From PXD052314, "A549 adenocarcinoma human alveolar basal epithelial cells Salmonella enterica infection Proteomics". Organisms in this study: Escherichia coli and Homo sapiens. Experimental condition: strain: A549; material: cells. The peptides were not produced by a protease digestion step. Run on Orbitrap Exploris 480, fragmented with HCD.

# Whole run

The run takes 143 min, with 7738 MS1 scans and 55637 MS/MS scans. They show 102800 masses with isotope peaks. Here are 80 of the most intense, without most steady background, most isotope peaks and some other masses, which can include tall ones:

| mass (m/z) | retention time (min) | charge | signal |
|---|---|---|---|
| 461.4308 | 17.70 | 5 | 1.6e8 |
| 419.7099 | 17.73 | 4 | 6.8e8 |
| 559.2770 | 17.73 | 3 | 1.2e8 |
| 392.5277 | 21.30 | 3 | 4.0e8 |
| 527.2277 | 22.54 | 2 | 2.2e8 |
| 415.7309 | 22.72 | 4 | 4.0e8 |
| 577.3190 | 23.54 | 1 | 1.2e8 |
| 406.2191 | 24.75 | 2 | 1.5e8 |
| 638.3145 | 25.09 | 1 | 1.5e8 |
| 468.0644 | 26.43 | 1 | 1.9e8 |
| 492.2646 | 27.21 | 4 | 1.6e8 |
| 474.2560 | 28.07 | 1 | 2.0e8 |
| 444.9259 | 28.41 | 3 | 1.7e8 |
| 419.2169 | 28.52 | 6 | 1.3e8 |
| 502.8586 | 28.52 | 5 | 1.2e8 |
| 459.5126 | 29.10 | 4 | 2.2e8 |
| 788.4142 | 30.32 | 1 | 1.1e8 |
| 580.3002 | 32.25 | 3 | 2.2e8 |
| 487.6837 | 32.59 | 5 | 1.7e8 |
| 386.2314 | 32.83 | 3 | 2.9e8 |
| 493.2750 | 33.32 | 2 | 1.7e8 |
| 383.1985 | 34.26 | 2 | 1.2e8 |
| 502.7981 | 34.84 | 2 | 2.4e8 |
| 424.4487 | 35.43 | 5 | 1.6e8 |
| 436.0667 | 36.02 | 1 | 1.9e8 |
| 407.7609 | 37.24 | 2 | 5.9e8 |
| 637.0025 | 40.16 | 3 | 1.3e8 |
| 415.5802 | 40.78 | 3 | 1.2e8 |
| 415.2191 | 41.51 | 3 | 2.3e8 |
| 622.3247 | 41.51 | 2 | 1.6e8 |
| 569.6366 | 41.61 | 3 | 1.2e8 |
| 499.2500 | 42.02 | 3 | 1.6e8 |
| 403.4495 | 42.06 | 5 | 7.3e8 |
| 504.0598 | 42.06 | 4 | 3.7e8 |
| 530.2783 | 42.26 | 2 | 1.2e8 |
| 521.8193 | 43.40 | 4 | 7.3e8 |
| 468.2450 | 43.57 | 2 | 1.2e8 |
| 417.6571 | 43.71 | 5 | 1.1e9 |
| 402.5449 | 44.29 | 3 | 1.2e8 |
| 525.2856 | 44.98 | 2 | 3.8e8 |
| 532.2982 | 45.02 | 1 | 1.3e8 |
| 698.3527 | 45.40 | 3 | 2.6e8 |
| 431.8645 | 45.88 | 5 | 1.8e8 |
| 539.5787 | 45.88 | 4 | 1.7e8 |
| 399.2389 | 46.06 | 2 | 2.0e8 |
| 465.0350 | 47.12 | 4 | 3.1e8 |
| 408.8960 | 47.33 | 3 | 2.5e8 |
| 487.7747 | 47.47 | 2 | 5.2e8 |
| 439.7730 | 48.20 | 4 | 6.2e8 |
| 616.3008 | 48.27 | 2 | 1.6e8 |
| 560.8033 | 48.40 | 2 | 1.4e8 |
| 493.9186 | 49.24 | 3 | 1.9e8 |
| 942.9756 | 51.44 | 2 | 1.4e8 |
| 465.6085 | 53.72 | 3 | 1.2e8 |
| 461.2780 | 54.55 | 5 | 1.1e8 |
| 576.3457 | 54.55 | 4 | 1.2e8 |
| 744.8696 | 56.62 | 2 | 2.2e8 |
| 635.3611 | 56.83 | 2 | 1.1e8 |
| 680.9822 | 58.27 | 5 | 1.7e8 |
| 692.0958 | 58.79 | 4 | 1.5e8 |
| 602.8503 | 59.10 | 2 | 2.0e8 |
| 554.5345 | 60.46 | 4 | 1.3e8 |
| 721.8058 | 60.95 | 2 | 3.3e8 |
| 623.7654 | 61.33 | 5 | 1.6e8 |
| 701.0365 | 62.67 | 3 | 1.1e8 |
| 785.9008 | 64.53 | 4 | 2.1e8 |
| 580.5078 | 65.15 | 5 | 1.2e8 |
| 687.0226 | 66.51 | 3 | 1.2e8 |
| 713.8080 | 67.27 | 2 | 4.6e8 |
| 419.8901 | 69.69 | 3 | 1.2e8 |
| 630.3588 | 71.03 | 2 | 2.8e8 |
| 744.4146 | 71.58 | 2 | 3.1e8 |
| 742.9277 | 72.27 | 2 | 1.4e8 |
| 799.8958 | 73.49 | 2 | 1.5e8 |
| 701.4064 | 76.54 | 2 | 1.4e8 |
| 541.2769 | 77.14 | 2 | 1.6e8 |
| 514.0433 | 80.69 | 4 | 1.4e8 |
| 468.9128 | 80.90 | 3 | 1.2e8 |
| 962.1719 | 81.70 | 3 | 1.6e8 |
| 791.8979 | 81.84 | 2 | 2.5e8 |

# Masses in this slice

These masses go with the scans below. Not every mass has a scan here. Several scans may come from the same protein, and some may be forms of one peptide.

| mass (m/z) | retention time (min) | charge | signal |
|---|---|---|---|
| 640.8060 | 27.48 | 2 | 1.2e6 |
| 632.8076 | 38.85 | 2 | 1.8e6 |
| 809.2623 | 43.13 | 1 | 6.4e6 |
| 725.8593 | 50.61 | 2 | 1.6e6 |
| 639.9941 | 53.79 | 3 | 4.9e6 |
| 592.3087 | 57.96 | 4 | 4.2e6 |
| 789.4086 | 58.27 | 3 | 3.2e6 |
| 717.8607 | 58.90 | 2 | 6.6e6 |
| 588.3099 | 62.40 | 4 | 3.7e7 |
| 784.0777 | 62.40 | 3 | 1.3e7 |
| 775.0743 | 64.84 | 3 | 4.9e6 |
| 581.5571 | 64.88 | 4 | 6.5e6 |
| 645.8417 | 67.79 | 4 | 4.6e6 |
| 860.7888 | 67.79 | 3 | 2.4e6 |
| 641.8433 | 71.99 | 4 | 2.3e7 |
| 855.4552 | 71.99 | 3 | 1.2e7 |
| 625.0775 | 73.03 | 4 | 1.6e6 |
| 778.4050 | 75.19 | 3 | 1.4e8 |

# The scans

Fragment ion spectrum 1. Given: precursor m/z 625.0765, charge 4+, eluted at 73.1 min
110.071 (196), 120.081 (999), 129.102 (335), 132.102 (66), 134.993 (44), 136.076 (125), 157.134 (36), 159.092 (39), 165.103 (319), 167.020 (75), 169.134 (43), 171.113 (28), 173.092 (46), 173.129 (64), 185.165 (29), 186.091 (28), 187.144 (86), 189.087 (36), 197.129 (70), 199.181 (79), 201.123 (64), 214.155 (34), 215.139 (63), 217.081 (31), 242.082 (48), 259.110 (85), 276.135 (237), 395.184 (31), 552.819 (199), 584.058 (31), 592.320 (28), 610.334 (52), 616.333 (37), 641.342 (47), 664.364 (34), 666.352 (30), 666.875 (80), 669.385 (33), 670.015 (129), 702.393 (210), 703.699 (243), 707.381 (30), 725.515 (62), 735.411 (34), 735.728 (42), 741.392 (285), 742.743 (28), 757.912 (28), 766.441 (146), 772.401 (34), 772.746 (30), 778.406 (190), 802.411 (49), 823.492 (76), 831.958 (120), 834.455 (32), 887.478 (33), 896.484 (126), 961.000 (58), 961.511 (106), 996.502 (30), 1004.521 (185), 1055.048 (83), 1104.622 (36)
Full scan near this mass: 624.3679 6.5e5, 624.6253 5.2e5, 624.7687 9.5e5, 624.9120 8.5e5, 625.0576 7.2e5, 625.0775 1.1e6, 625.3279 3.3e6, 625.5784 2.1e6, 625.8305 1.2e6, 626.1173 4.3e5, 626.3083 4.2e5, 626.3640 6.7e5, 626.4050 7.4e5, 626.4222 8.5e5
Assignments:
  132.102 y1 +L
  1104.622 y9
  552.819 y9++
  610.334 y10++ +D
  666.875 y11++ +I
  702.393 y12++ +A
  766.441 y13++ +K
  831.958 y14++ +M
  896.484 y15++ +E
  961.000 y16++ +E
  1004.521 y17++ +S
  670.015 y17+++
  1055.048 y18++ +T
  703.699 y18+++
  741.392 y19+++ +L
  276.135 b2 +FQ
  887.478 y15-H2O++
  259.110 b2-NH3
  171.113 int GL
  187.144 int LT-CO
  189.087 int TS
  197.129 int LT-H2O
  215.139 int LT
  217.081 int SE
  120.081 immonium F
  136.076 immonium Y
Peptide candidates:
1) FQLTSEEMKAIDGLNRNVRYL - 0.99
Source protein: Aldo-keto reductase family 1 member C1 (AKR1C1, Q04828) (or a close relative)

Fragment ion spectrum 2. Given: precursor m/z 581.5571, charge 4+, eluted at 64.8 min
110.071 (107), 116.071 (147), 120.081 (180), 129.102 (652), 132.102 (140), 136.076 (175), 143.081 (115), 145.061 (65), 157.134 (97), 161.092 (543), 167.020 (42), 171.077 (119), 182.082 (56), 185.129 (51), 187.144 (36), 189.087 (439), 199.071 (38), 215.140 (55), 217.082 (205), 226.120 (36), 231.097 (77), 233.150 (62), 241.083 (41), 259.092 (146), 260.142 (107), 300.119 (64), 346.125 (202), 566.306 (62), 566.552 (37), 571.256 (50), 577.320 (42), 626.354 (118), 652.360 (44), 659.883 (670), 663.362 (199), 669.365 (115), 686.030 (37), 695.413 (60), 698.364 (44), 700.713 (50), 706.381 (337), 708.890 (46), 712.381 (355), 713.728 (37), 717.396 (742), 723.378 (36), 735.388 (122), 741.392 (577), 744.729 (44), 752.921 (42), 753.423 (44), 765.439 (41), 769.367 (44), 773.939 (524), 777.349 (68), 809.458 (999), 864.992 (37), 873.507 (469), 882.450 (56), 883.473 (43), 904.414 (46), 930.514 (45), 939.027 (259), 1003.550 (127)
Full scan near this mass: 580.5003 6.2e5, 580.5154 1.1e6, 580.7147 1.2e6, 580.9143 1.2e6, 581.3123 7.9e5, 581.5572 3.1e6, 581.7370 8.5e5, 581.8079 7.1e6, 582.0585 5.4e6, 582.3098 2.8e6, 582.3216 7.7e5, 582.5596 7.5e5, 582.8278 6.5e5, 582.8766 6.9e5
Assignments:
  132.102 y1 +L
  233.150 y2 +T
  659.883 y11++
  717.396 y12++ +D
  773.939 y13++ +I
  809.458 y14++ +A
  873.507 y15++ +K
  939.027 y16++ +M
  626.354 y16+++
  1003.550 y17++ +E
  669.365 y17+++
  712.381 y18+++ +E
  741.392 y19+++ +S
  189.087 b2 +TS
  777.349 b7
  215.140 y2-H2O
  708.890 y12-NH3++
  864.992 y15-NH3++
  930.514 y16-NH3++
  171.077 b2-H2O
  300.119 b3-H2O
  161.092 a2
  157.134 int AI-CO
  185.129 int AI
  199.071 int SE-H2O
  217.082 int SE
  231.097 int EE-CO
  241.083 int EE-H2O
  259.092 int EE
  260.142 int MK
  346.125 int SEE
  136.076 immonium Y
Peptide candidates:
1) TSEEMKAIDGLNRNVRYLTL - 0.99
Source protein: Aldo-keto reductase family 1 member C1 (AKR1C1, Q04828) (or a close relative)

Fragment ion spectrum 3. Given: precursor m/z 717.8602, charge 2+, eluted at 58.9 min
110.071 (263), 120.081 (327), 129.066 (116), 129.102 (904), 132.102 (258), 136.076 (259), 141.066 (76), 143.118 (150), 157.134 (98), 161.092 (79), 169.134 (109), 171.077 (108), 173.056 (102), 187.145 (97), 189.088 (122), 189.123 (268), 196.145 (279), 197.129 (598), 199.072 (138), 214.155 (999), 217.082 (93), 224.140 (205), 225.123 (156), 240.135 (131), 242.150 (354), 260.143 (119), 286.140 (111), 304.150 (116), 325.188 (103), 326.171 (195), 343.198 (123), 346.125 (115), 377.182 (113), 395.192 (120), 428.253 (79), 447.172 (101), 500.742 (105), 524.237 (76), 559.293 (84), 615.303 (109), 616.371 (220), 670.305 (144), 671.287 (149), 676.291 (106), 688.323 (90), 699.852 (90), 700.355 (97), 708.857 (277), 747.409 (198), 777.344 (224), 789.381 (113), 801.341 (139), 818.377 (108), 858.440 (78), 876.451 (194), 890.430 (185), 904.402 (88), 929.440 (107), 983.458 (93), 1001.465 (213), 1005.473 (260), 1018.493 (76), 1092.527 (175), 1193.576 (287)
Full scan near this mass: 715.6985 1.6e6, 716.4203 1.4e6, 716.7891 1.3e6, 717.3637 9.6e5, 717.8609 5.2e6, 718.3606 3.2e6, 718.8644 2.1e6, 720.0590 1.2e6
Assignments:
  132.102 y1 +L
  189.123 y2 +G
  304.150 y3 +D
  616.371 y6 +KAI
  747.409 y7 +M
  876.451 y8 +E
  1092.527 y10 +SE
  1193.576 y11 +T
  242.150 b2 +QL
  343.198 b3 +T
  688.323 b6 +SEE
  1018.493 b9 +MKA
  286.140 y3-H2O
  858.440 y8-H2O
  224.140 b2-H2O
  225.123 b2-NH3
  325.188 b3-H2O
  326.171 b3-NH3
  670.305 b6-H2O
  671.287 b6-NH3
  801.341 b7-H2O
  929.440 b8-H2O
  1001.465 b9-NH3
  500.742 b9-H2O++
  214.155 a2
  708.857 precursor-H2O++
  161.092 int TS-CO
  171.077 int TS-H2O
  173.056 int DG
  189.088 int TS
  199.072 int SE-H2O
  217.082 int SE
  260.143 int MK
  346.125 int SEE
  428.253 int KAID
  447.172 int TSEE
Peptide candidates:
1) QLTSEEMKAIDGL - 0.99
Source protein: Aldo-keto reductase family 1 member C1 (AKR1C1, Q04828) (or a close relative)

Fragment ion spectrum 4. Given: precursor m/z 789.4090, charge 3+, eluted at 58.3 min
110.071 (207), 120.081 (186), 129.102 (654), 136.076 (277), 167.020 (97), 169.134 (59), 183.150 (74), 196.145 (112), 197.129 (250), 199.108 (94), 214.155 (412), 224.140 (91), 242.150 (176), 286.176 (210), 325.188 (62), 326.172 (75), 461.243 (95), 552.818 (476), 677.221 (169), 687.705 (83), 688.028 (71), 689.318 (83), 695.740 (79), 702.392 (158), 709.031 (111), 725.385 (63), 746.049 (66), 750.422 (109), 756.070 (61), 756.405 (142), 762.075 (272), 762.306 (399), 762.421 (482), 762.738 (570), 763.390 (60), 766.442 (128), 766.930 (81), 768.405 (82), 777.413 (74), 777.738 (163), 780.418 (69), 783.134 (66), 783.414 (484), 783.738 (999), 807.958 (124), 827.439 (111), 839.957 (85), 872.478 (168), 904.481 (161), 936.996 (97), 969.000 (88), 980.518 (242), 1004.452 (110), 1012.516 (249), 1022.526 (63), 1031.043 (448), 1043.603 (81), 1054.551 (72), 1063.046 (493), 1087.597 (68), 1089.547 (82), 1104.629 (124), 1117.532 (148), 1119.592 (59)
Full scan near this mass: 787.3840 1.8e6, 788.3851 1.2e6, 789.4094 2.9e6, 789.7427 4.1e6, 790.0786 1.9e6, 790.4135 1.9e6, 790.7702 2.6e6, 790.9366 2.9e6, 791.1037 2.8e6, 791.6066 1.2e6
Against scan 1, this peptide measures about 131.07 Da lighter. Shared peaks include that scan's y9, y9++, y12++ and y13++.
Assignments:
  1104.629 y9
  552.818 y9++
  702.392 y12++ +AID
  766.442 y13++ +K
  839.957 y14++ +M[Oxidation]
  904.481 y15++ +E
  969.000 y16++ +E
  1012.516 y17++ +S
  1063.046 y18++ +T
  709.031 y18+++
  1119.592 y19++ +L
  242.150 b2 +QL
  1087.597 y9-NH3
  807.958 y14-CH4SO++
  872.478 y15-CH4SO++
  936.996 y16-CH4SO++
  980.518 y17-CH4SO++
  1031.043 y18-CH4SO++
  224.140 b2-H2O
  325.188 b3-H2O
  326.172 b3-NH3
  214.155 a2
  783.414 precursor-H2O+++
  783.738 precursor-NH3+++
  136.076 immonium Y
Peptide candidates:
1) QLTSEEM[Oxidation]KAIDGLNRNVRYL - 0.90
Source protein: Aldo-keto reductase family 1 member C1 (AKR1C1, Q04828) (or a close relative)

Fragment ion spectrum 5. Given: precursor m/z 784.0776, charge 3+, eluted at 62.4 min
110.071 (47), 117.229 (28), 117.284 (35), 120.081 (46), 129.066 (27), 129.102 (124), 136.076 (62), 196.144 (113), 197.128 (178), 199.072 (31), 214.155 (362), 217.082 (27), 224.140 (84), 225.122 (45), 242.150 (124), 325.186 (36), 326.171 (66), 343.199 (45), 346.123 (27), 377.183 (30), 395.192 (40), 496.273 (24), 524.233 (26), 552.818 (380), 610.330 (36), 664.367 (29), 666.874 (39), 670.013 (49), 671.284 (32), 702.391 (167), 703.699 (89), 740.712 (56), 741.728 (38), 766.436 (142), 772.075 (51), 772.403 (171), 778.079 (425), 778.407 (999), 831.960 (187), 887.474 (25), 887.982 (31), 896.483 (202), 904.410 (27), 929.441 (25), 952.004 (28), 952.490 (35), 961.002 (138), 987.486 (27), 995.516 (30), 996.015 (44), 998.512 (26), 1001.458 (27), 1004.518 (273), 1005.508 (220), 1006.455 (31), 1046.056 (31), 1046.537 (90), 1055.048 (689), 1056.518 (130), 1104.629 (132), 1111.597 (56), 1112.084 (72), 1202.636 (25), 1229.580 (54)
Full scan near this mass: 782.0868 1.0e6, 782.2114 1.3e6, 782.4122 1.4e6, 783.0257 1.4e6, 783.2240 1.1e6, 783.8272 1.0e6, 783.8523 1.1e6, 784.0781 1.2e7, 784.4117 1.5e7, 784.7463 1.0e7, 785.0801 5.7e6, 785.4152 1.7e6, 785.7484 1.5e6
Against scan 4, the neutral mass is about 15.99 Da lighter. Recurring here: scan 4's b2, y9, y9++, y12++ and y13++. Moved by the same mass, divided by the ion's charge: that scan's y14++ to 831.960, y15++ to 896.483, y16++ to 961.002, y17++ to 1004.518, y18++ to 1055.048.
Assignments:
  1104.629 y9
  552.818 y9++
  610.330 y10++ +D
  666.874 y11++ +I
  702.391 y12++ +A
  766.436 y13++ +K
  831.960 y14++ +M
  896.483 y15++ +E
  961.002 y16++ +E
  1004.518 y17++ +S
  670.013 y17+++
  1055.048 y18++ +T
  703.699 y18+++
  1111.597 y19++ +L
  242.150 b2 +QL
  343.199 b3 +T
  1202.636 y10-NH3
  887.474 y15-H2O++
  952.004 y16-H2O++
  952.490 y16-NH3++
  995.516 y17-H2O++
  996.015 y17-NH3++
  1046.537 y18-NH3++
  224.140 b2-H2O
  225.122 b2-NH3
  325.186 b3-H2O
  326.171 b3-NH3
  671.284 b6-NH3
  929.441 b8-H2O
  1001.458 b9-NH3
  1229.580 b11-NH3
  214.155 a2
  778.079 precursor-H2O+++
  778.407 precursor-NH3+++
  199.072 int SE-H2O
  217.082 int SE
  346.123 int SEE
  136.076 immonium Y
  887.982 y15-H2O++ 13C
Peptide candidates:
1) QLTSEEMKAIDGLNRNVRYL - 0.99
Source protein: Aldo-keto reductase family 1 member C1 (AKR1C1, Q04828) (or a close relative)

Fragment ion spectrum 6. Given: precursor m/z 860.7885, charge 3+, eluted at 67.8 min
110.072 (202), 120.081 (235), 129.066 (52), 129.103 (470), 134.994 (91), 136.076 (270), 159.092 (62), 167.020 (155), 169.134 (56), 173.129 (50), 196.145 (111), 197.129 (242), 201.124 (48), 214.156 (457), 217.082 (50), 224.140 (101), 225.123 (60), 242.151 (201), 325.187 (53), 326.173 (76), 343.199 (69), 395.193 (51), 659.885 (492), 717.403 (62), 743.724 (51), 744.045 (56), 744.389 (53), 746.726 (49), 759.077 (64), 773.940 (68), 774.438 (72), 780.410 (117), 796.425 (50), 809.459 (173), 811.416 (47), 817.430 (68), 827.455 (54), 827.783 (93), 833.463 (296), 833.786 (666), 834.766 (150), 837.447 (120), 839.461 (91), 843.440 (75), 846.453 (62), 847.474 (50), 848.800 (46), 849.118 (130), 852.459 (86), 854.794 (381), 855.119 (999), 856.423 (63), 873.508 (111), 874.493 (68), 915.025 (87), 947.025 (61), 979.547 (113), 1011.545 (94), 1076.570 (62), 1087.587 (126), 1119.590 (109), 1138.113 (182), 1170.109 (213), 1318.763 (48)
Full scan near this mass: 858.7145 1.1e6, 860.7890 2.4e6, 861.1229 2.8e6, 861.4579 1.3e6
Compared with scan 4, this peptide measures about 214.14 Da heavier. Recurring here: that scan's b2. Shifted by that mass, divided by the ion's charge: scan 4's y9 to 1318.763 (y11 here), y9++ to 659.885 (y11++ here), y12++ to 809.459 (y14++ here), y13++ to 873.508 (y15++ here), y14++ to 947.025 (y16++ here).
Assignments:
  1318.763 y11
  659.885 y11++
  717.403 y12++ +D
  773.940 y13++ +I
  809.459 y14++ +A
  873.508 y15++ +K
  947.025 y16++ +M[Oxidation]
  1011.545 y17++ +E
  1119.590 y19++ +SE
  746.726 y19+++
  1170.109 y20++ +T
  780.410 y20+++
  242.151 b2 +QL
  343.199 b3 +T
  915.025 y16-CH4SO++
  979.547 y17-CH4SO++
  1087.587 y19-CH4SO++
  1138.113 y20-CH4SO++
  224.140 b2-H2O
  225.123 b2-NH3
  325.187 b3-H2O
  326.173 b3-NH3
  214.156 a2
  839.461 precursor-CH4SO+++
  854.794 precursor-H2O+++
  855.119 precursor-NH3+++
  217.082 int SE
  136.076 immonium Y
  774.438 y13++ 13C
Peptide candidates:
1) QLTSEEM[Oxidation]KAIDGLNRNVRYLTL - 0.90
Source protein: Aldo-keto reductase family 1 member C1 (AKR1C1, Q04828) (or a close relative)

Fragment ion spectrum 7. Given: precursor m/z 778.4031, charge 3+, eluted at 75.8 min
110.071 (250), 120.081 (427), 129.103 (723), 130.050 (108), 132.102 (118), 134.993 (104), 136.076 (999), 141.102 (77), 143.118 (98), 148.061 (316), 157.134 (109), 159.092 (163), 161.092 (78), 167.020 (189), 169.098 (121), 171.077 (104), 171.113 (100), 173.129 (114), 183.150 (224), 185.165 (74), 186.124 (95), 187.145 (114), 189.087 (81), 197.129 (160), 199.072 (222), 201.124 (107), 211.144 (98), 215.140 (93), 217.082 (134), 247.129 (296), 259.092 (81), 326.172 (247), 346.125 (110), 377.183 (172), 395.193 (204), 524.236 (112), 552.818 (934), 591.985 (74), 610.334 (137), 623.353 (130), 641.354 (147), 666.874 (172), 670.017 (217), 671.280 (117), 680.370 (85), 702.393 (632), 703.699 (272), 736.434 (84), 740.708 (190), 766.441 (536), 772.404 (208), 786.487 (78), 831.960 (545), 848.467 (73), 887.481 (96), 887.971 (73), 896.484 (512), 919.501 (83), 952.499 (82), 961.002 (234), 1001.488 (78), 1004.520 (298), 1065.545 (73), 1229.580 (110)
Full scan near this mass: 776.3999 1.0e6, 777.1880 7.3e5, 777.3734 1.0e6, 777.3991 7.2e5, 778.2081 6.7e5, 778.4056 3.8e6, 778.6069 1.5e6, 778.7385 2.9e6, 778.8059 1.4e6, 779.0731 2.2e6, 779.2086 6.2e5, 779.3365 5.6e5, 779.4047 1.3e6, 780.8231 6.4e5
Against scan 5, the neutral mass is about 17.02 Da lighter. Shared peaks include that scan's y12++, y13++, y14++, y15++, y16++, y17++, y17+++ and y18+++. Shifted by that mass: that scan's b3 to 326.172.
Assignments:
  132.102 y1 +L
  552.818 y9++
  610.334 y10++ +D
  666.874 y11++ +I
  702.393 y12++ +A
  766.441 y13++ +K
  831.960 y14++ +M
  896.484 y15++ +E
  961.002 y16++ +E
  1004.520 y17++ +S
  670.017 y17+++
  703.699 y18+++ +T
  326.172 b3 +[Gln->pyro-Glu]-QLT
  1229.580 b11
  887.481 y15-H2O++
  887.971 y15-NH3++
  952.499 y16-NH3++
  395.193 b4-H2O
  524.236 b5-H2O
  197.129 a2
  772.404 precursor-H2O+++
  143.118 int GL-CO
  161.092 int TS-CO
  171.077 int TS-H2O
  171.113 int GL
  187.145 int LT-CO
  189.087 int TS
  199.072 int SE-H2O
  215.140 int LT
  217.082 int SE
  259.092 int EE
  346.125 int SEE
  136.076 immonium Y
Peptide candidates:
1) [Gln->pyro-Glu]-QLTSEEMKAIDGLNRNVRYL - 0.99
Source protein: Aldo-keto reductase family 1 member C1 (AKR1C1, Q04828) (or a close relative)

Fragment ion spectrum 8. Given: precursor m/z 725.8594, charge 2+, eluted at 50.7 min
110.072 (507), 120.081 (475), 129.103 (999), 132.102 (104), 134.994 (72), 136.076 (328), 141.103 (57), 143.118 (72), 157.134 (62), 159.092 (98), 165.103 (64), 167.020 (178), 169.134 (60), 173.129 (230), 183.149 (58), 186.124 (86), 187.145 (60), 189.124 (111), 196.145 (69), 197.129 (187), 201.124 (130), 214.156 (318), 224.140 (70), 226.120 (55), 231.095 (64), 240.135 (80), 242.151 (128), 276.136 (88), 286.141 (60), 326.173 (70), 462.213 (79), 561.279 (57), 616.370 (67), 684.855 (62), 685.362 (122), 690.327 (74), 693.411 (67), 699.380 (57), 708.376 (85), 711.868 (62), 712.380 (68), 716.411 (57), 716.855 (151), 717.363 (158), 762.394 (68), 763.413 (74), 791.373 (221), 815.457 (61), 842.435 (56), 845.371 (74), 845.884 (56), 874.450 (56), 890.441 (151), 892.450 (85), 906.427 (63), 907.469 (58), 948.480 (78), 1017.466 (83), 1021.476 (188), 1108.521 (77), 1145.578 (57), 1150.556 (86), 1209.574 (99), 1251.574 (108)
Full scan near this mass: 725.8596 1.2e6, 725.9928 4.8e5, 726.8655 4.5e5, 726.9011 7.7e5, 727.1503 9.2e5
Against scan 3, this peptide measures about 16.00 Da heavier. Shared peaks include scan 3's b2, y1, y2 and y6. Moved by the same mass: scan 3's y7 to 763.413, y8 to 892.450, y10 to 1108.521, y11 to 1209.574.
Assignments:
  132.102 y1 +L
  189.124 y2 +G
  616.370 y6
  763.413 y7 +M[Oxidation]
  892.450 y8 +E
  1108.521 y10 +SE
  1209.574 y11 +T
  242.151 b2 +QL
  286.141 y3-H2O
  1145.578 y11-CH4SO
  224.140 b2-H2O
  326.173 b3-NH3
  1017.466 b9-NH3
  214.156 a2
  716.855 precursor-H2O++
  717.363 precursor-H2O++ 13C
Peptide candidates:
1) QLTSEEM[Oxidation]KAIDGL - 0.99
Source protein: Aldo-keto reductase family 1 member C1 (AKR1C1, Q04828) (or a close relative)

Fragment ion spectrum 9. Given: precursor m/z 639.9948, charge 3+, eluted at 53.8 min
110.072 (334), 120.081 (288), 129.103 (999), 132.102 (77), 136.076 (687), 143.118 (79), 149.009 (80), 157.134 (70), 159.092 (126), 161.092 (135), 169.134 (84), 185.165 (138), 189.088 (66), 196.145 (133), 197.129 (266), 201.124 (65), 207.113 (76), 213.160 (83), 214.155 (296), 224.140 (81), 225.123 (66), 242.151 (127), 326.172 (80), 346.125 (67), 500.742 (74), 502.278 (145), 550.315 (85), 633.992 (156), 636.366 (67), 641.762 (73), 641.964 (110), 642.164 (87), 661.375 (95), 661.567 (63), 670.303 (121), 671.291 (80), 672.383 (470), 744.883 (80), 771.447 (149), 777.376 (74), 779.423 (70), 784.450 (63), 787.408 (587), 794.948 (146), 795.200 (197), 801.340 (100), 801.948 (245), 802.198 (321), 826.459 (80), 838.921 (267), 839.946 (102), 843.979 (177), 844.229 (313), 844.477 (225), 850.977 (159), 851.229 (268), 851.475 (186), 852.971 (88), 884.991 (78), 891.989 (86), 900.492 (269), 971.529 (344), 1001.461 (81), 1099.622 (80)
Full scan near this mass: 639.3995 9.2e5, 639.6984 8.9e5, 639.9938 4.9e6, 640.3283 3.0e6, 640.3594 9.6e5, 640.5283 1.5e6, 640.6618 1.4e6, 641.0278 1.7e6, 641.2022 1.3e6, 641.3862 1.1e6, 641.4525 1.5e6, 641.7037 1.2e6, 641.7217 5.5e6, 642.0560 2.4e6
Against scan 5, the neutral mass is about 432.25 Da lighter. Shared peaks include that scan's b2. Shifted by that mass, divided by the ion's charge: that scan's y9 to 672.383 (y6 here), y13++ to 550.315 (y10++ here), y16++ to 744.883 (y13++ here), y18++ to 838.921 (y15++ here).
Assignments:
  502.278 y4
  672.383 y6 +GL
  787.408 y7 +D
  900.492 y8 +I
  971.529 y9 +A
  1099.622 y10 +K
  550.315 y10++
  744.883 y13++ +EEM
  838.921 y15++ +TS
  242.151 b2 +QL
  224.140 b2-H2O
  225.123 b2-NH3
  326.172 b3-NH3
  670.303 b6-H2O
  671.291 b6-NH3
  801.340 b7-H2O
  1001.461 b9-NH3
  500.742 b9-H2O++
  214.155 a2
  633.992 precursor-H2O+++
  346.125 int SEE
Peptide candidates:
1) QLTSEEMKAIDGLNRNV - 0.99
Source protein: Aldo-keto reductase family 1 member C1 (AKR1C1, Q04828) (or a close relative)

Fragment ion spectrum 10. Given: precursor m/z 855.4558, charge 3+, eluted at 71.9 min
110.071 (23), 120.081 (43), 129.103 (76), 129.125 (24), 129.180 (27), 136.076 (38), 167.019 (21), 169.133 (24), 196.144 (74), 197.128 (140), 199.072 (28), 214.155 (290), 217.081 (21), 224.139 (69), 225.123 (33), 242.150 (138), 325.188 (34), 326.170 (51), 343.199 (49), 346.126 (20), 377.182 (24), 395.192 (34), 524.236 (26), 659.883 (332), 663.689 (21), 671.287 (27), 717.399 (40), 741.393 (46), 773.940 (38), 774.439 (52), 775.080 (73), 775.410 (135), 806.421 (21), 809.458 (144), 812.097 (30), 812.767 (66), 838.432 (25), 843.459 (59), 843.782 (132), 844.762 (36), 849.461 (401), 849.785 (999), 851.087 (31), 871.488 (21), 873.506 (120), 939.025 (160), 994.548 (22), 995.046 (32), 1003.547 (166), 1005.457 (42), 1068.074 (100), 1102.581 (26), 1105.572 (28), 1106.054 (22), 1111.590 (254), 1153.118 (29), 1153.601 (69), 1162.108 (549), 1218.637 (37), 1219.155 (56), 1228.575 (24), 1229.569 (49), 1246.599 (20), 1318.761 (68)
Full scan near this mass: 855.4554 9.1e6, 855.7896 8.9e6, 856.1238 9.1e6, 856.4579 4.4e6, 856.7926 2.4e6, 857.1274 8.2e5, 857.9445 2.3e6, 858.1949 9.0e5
Compared with scan 6, this peptide measures about 16.00 Da lighter. The peaks in common include scan 6's b2, b3, y11, y11++, y12++, y13++, y14++ and y15++. Shifted by that mass, divided by the ion's charge: that scan's y16++ to 939.025, y17++ to 1003.547, y19++ to 1111.590, y19+++ to 741.393, y20++ to 1162.108.
Assignments:
  1318.761 y11
  659.883 y11++
  717.399 y12++ +D
  773.940 y13++ +I
  809.458 y14++ +A
  873.506 y15++ +K
  939.025 y16++ +M
  1003.547 y17++ +E
  1068.074 y18++ +E
  1111.590 y19++ +S
  741.393 y19+++
  1162.108 y20++ +T
  775.080 y20+++
  812.767 y21+++ +L
  242.150 b2 +QL
  343.199 b3 +T
  1246.599 b11
  994.548 y17-H2O++
  1102.581 y19-H2O++
  1153.601 y20-NH3++
  224.139 b2-H2O
  225.123 b2-NH3
  325.188 b3-H2O
  326.170 b3-NH3
  671.287 b6-NH3
  1229.569 b11-NH3
  214.155 a2
  849.785 precursor-NH3+++
  199.072 int SE-H2O
  217.081 int SE
  346.126 int SEE
  136.076 immonium Y
  774.439 y13++ 13C
  775.410 y20+++ 13C
  995.046 y17-H2O++ 13C
Peptide candidates:
1) QLTSEEMKAIDGLNRNVRYLTL - 0.99
Source protein: Aldo-keto reductase family 1 member C1 (AKR1C1, Q04828) (or a close relative)

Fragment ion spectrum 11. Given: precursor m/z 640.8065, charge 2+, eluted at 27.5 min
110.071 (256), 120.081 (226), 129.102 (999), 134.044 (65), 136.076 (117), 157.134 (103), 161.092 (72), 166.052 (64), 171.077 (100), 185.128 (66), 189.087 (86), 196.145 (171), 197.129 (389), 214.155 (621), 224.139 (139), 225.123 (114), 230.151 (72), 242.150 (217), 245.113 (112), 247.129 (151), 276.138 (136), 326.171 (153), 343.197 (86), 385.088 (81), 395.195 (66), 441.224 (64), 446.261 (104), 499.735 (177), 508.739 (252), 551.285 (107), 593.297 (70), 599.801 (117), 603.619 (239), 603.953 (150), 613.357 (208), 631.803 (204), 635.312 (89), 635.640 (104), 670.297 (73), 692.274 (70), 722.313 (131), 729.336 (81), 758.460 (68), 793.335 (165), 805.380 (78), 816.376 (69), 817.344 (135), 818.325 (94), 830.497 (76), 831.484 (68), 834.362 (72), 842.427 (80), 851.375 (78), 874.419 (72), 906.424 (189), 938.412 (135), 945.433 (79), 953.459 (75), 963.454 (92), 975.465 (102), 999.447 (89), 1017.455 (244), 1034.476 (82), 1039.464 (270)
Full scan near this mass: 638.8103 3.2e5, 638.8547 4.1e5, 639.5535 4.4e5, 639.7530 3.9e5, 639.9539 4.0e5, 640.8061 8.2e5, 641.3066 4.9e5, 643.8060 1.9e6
Relative to scan 8, this peptide measures about 170.11 Da lighter. The peaks in common include scan 8's b2. Shifted by that mass: scan 8's y6 to 446.261 (y4 here), y7 to 593.297 (y5 here), y10 to 938.412 (y8 here), y11 to 1039.464 (y9 here).
Assignments:
  134.044 y1 +D
  247.129 y2 +I
  446.261 y4 +KA
  593.297 y5 +M[Oxidation]
  851.375 y7 +EE
  938.412 y8 +S
  1039.464 y9 +T
  242.150 b2 +QL
  343.197 b3 +T
  963.454 b8
  1034.476 b9 +A
  834.362 y7-NH3
  874.419 y8-CH4SO
  975.465 y9-CH4SO
  224.139 b2-H2O
  225.123 b2-NH3
  326.171 b3-NH3
  670.297 b6-H2O
  817.344 b7-H2O
  818.325 b7-NH3
  945.433 b8-H2O
  1017.455 b9-NH3
  508.739 b9-H2O++
  214.155 a2
  631.803 precursor-H2O++
Peptide candidates:
1) QLTSEEM[Oxidation]KAID - 0.99
Source protein: Aldo-keto reductase family 1 member C1 (AKR1C1, Q04828) (or a close relative)

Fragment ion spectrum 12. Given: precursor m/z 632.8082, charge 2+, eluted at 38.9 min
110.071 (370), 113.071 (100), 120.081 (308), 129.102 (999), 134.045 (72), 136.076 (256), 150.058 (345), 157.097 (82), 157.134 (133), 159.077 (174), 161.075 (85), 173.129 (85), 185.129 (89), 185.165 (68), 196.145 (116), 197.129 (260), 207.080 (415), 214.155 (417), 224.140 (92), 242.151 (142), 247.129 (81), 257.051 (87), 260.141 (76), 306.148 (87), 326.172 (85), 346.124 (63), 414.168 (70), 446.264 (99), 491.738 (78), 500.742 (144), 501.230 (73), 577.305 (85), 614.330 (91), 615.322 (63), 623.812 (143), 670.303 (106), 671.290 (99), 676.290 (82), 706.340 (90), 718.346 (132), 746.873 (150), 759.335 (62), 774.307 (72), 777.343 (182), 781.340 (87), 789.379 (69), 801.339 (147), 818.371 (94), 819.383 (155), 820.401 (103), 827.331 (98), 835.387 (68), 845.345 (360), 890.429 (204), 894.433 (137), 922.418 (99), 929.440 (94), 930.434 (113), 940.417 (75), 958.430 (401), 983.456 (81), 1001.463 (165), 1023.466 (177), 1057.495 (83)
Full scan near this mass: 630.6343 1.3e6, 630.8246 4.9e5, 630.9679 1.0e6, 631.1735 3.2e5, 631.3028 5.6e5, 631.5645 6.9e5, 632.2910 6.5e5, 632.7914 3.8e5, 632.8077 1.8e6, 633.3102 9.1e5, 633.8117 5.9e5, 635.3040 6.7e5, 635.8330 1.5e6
Compared with scan 11, this peptide measures about 16.00 Da lighter. Recurring here: scan 11's b2, y1, y2 and y4. Moved by the same mass: scan 11's y5 to 577.305, y7 to 835.387, y8 to 922.418, y9 to 1023.466.
Assignments:
  134.045 y1 +D
  247.129 y2 +I
  446.264 y4 +KA
  577.305 y5 +M
  706.340 y6 +E
  835.387 y7 +E
  922.418 y8 +S
  1023.466 y9 +T
  242.151 b2 +QL
  818.371 y7-NH3
  224.140 b2-H2O
  326.172 b3-NH3
  670.303 b6-H2O
  671.290 b6-NH3
  801.339 b7-H2O
  929.440 b8-H2O
  930.434 b8-NH3
  1001.463 b9-NH3
  500.742 b9-H2O++
  501.230 b9-NH3++
  214.155 a2
  623.812 precursor-H2O++
  346.124 int SEE
Peptide candidates:
1) QLTSEEMKAID - 0.99
Source protein: Aldo-keto reductase family 1 member C1 (AKR1C1, Q04828) (or a close relative)

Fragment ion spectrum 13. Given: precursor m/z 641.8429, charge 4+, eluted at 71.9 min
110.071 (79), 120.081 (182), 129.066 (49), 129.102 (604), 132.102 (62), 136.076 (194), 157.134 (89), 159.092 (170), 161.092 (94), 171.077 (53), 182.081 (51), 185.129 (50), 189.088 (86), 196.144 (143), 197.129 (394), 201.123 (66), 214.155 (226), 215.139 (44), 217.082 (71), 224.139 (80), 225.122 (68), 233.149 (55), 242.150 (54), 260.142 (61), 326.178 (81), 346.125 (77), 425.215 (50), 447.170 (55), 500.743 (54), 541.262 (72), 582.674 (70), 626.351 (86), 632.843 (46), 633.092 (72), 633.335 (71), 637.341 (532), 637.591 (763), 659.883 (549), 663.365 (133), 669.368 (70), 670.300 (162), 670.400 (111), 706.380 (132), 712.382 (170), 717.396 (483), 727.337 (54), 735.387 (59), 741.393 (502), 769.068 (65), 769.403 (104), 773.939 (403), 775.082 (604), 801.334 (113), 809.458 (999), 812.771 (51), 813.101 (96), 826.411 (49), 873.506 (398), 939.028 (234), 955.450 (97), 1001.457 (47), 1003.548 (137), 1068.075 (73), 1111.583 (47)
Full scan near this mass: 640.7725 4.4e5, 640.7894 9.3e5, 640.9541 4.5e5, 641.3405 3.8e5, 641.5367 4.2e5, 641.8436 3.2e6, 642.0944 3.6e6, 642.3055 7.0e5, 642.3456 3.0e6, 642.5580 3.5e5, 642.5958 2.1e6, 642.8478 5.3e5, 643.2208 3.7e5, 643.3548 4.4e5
The same neutral mass as scan 10, at another charge and at about the same time. The peaks in common include scan 10's y15++, y16++, y17++, y18++, y19++, y19+++, y20+++ and y21+++.
Assignments:
  132.102 y1 +L
  233.149 y2 +T
  659.883 y11++
  717.396 y12++ +D
  773.939 y13++ +I
  809.458 y14++ +A
  873.506 y15++ +K
  582.674 y15+++
  939.028 y16++ +M
  626.351 y16+++
  1003.548 y17++ +E
  669.368 y17+++
  1068.075 y18++ +E
  712.382 y18+++
  1111.583 y19++ +S
  741.393 y19+++
  775.082 y20+++ +T
  812.771 y21+++ +L
  242.150 b2 +QL
  215.139 y2-H2O
  224.139 b2-H2O
  225.122 b2-NH3
  541.262 b5-H2O
  670.300 b6-H2O
  1001.457 b9-NH3
  500.743 b9-H2O++
  214.155 a2
  637.341 precursor-H2O++++
  637.591 precursor-NH3++++
  157.134 int AI-CO
  161.092 int TS-CO
  171.077 int TS-H2O
  185.129 int AI
  189.088 int TS
  217.082 int SE
  260.142 int MK
  346.125 int SEE
  447.170 int TSEE
  136.076 immonium Y
  813.101 y21+++ 13C
Peptide candidates:
1) QLTSEEMKAIDGLNRNVRYLTL - 0.99
Source protein: Aldo-keto reductase family 1 member C1 (AKR1C1, Q04828) (or a close relative)

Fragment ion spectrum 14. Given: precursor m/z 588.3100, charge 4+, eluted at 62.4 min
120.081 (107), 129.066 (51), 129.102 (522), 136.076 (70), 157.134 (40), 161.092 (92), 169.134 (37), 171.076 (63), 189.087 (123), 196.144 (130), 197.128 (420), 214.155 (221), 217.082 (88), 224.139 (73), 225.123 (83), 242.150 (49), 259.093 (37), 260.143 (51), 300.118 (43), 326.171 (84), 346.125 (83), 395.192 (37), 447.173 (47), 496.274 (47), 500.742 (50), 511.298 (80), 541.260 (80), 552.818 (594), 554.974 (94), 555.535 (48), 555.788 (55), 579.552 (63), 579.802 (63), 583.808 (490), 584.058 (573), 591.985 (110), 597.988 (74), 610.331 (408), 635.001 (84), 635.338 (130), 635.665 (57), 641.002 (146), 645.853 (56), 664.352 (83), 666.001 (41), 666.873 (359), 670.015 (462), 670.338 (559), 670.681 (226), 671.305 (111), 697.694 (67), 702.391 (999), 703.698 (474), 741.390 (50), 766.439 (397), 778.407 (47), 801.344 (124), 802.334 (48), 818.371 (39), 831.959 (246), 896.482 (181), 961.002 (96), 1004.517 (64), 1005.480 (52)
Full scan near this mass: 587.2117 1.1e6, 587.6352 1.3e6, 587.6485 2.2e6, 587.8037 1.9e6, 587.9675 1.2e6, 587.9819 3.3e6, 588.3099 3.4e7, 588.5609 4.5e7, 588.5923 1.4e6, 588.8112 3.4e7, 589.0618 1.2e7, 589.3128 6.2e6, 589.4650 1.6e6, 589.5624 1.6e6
Same neutral mass as scan 5, at another charge and at about the same time. Recurring here: that scan's y12++, y13++, y14++, y15++, y16++, y17++, y17+++ and y18+++.
Assignments:
  552.818 y9++
  610.331 y10++ +D
  666.873 y11++ +I
  702.391 y12++ +A
  766.439 y13++ +K
  511.298 y13+++
  831.959 y14++ +M
  554.974 y14+++
  896.482 y15++ +E
  597.988 y15+++
  961.002 y16++ +E
  641.002 y16+++
  1004.517 y17++ +S
  670.015 y17+++
  703.698 y18+++ +T
  741.390 y19+++ +L
  242.150 b2 +QL
  224.139 b2-H2O
  225.123 b2-NH3
  326.171 b3-NH3
  541.260 b5-H2O
  801.344 b7-H2O
  802.334 b7-NH3
  500.742 b9-H2O++
  214.155 a2
  583.808 precursor-H2O++++
  584.058 precursor-NH3++++
  161.092 int TS-CO
  171.076 int TS-H2O
  189.087 int TS
  217.082 int SE
  259.093 int EE
  260.143 int MK
  346.125 int SEE
  447.173 int TSEE
  136.076 immonium Y
Peptide candidates:
1) QLTSEEMKAIDGLNRNVRYL - 0.99
Source protein: Aldo-keto reductase family 1 member C1 (AKR1C1, Q04828) (or a close relative)

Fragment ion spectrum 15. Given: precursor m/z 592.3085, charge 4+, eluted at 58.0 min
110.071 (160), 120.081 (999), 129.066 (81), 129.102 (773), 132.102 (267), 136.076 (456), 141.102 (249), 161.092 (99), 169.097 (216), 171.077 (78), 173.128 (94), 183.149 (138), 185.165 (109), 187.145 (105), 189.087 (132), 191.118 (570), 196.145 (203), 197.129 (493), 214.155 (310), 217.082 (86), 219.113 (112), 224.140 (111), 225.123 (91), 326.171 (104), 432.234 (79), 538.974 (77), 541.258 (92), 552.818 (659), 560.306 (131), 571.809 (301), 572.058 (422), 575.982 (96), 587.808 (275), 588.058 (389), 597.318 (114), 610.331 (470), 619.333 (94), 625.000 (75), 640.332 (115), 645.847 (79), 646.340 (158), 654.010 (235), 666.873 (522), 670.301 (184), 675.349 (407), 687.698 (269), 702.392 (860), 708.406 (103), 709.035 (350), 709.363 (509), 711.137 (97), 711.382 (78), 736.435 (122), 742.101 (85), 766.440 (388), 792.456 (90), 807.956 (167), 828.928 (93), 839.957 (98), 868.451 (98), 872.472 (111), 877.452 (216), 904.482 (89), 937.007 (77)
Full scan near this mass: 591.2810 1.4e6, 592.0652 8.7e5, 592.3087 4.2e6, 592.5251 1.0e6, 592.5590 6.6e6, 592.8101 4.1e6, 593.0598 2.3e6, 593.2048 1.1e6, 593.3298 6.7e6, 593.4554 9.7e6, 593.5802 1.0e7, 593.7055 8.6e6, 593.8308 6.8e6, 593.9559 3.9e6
Same neutral mass as scan 4, in a different charge state and at about the same time. Recurring here: that scan's y9++, y12++, y13++, y14++, y15++ and y18+++.
Assignments:
  132.102 y1 +L
  552.818 y9++
  610.331 y10++ +D
  666.873 y11++ +I
  702.392 y12++ +A
  766.440 y13++ +K
  839.957 y14++ +M[Oxidation]
  560.306 y14+++
  904.482 y15++ +E
  646.340 y16+++ +E
  675.349 y17+++ +S
  709.035 y18+++ +T
  807.956 y14-CH4SO++
  224.140 b2-H2O
  225.123 b2-NH3
  326.171 b3-NH3
  541.258 b5-H2O
  670.301 b6-H2O
  214.155 a2
  587.808 precursor-H2O++++
  588.058 precursor-NH3++++
  161.092 int TS-CO
  171.077 int TS-H2O
  189.087 int TS
  217.082 int SE
  136.076 immonium Y
  709.363 y18+++ 13C
Peptide candidates:
1) QLTSEEM[Oxidation]KAIDGLNRNVRYL - 0.99
Source protein: Aldo-keto reductase family 1 member C1 (AKR1C1, Q04828) (or a close relative)

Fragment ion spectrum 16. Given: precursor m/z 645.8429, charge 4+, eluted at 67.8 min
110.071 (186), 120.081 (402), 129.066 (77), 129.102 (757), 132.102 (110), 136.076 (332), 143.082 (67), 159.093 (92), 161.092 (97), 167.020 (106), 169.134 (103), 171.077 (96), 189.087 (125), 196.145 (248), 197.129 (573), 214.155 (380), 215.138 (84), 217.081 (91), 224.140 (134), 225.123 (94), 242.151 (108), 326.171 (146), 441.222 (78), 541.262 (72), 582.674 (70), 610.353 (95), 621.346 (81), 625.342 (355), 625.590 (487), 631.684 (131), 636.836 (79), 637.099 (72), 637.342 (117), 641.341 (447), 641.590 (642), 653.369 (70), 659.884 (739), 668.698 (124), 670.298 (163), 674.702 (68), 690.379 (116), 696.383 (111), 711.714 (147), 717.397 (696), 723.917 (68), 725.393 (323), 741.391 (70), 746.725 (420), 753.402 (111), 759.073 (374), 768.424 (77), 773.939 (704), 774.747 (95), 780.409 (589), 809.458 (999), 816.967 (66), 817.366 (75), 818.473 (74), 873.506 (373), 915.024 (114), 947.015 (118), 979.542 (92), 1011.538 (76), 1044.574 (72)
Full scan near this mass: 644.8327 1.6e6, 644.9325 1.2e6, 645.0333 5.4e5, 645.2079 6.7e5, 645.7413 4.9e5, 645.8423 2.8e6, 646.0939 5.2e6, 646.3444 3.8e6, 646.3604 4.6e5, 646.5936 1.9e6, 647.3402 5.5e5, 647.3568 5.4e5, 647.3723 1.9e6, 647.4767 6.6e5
Same neutral mass as scan 6, in a different charge state and at about the same time. Shared peaks include scan 6's y12++, y13++, y14++, y15++, y16++, y17++, y19+++ and y20+++.
Assignments:
  132.102 y1 +L
  659.884 y11++
  717.397 y12++ +D
  773.939 y13++ +I
  809.458 y14++ +A
  873.506 y15++ +K
  582.674 y15+++
  947.015 y16++ +M[Oxidation]
  631.684 y16+++
  1011.538 y17++ +E
  674.702 y17+++
  746.725 y19+++ +SE
  780.409 y20+++ +T
  242.151 b2 +QL
  215.138 y2-H2O
  915.024 y16-CH4SO++
  979.542 y17-CH4SO++
  224.140 b2-H2O
  225.123 b2-NH3
  326.171 b3-NH3
  541.262 b5-H2O
  214.155 a2
  641.341 precursor-H2O++++
  641.590 precursor-NH3++++
  161.092 int TS-CO
  171.077 int TS-H2O
  189.087 int TS
  217.081 int SE
  136.076 immonium Y
Peptide candidates:
1) QLTSEEM[Oxidation]KAIDGLNRNVRYLTL - 0.90
Source protein: Aldo-keto reductase family 1 member C1 (AKR1C1, Q04828) (or a close relative)

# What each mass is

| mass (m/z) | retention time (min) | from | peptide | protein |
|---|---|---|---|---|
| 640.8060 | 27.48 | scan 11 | QLTSEEM[Oxidation]KAID | AKR1C1 (or a close relative) |
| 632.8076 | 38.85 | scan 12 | QLTSEEMKAID | AKR1C1 (or a close relative) |
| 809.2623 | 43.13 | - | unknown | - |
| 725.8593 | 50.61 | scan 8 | QLTSEEM[Oxidation]KAIDGL | AKR1C1 (or a close relative) |
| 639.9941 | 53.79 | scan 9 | QLTSEEMKAIDGLNRNV | AKR1C1 (or a close relative) |
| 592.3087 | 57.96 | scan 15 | QLTSEEM[Oxidation]KAIDGLNRNVRYL | AKR1C1 (or a close relative) |
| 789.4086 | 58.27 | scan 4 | QLTSEEM[Oxidation]KAIDGLNRNVRYL | AKR1C1 (or a close relative) |
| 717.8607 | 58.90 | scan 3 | QLTSEEMKAIDGL | AKR1C1 (or a close relative) |
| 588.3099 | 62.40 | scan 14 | QLTSEEMKAIDGLNRNVRYL | AKR1C1 (or a close relative) |
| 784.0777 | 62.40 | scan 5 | QLTSEEMKAIDGLNRNVRYL | AKR1C1 (or a close relative) |
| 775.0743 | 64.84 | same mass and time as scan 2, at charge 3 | TSEEMKAIDGLNRNVRYLTL | AKR1C1 (or a close relative) |
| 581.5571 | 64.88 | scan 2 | TSEEMKAIDGLNRNVRYLTL | AKR1C1 (or a close relative) |
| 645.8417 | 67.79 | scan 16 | QLTSEEM[Oxidation]KAIDGLNRNVRYLTL | AKR1C1 (or a close relative) |
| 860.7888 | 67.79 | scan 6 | QLTSEEM[Oxidation]KAIDGLNRNVRYLTL | AKR1C1 (or a close relative) |
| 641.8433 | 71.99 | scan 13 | QLTSEEMKAIDGLNRNVRYLTL | AKR1C1 (or a close relative) |
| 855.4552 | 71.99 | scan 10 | QLTSEEMKAIDGLNRNVRYLTL | AKR1C1 (or a close relative) |
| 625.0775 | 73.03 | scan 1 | FQLTSEEMKAIDGLNRNVRYL | AKR1C1 (or a close relative) |
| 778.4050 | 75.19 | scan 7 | [Gln->pyro-Glu]-QLTSEEMKAIDGLNRNVRYL | AKR1C1 (or a close relative) |

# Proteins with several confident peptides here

- Scans 1, 2, 3, 4, 5, 6, 7, 8, 9, 10, 11, 12, 13, 14, 15 and 16: 7 peptides of Aldo-keto reductase family 1 member C1 (AKR1C1, Q04828). These scans cover residues 286-308 of its 323 residues. Each could also come from a close relative.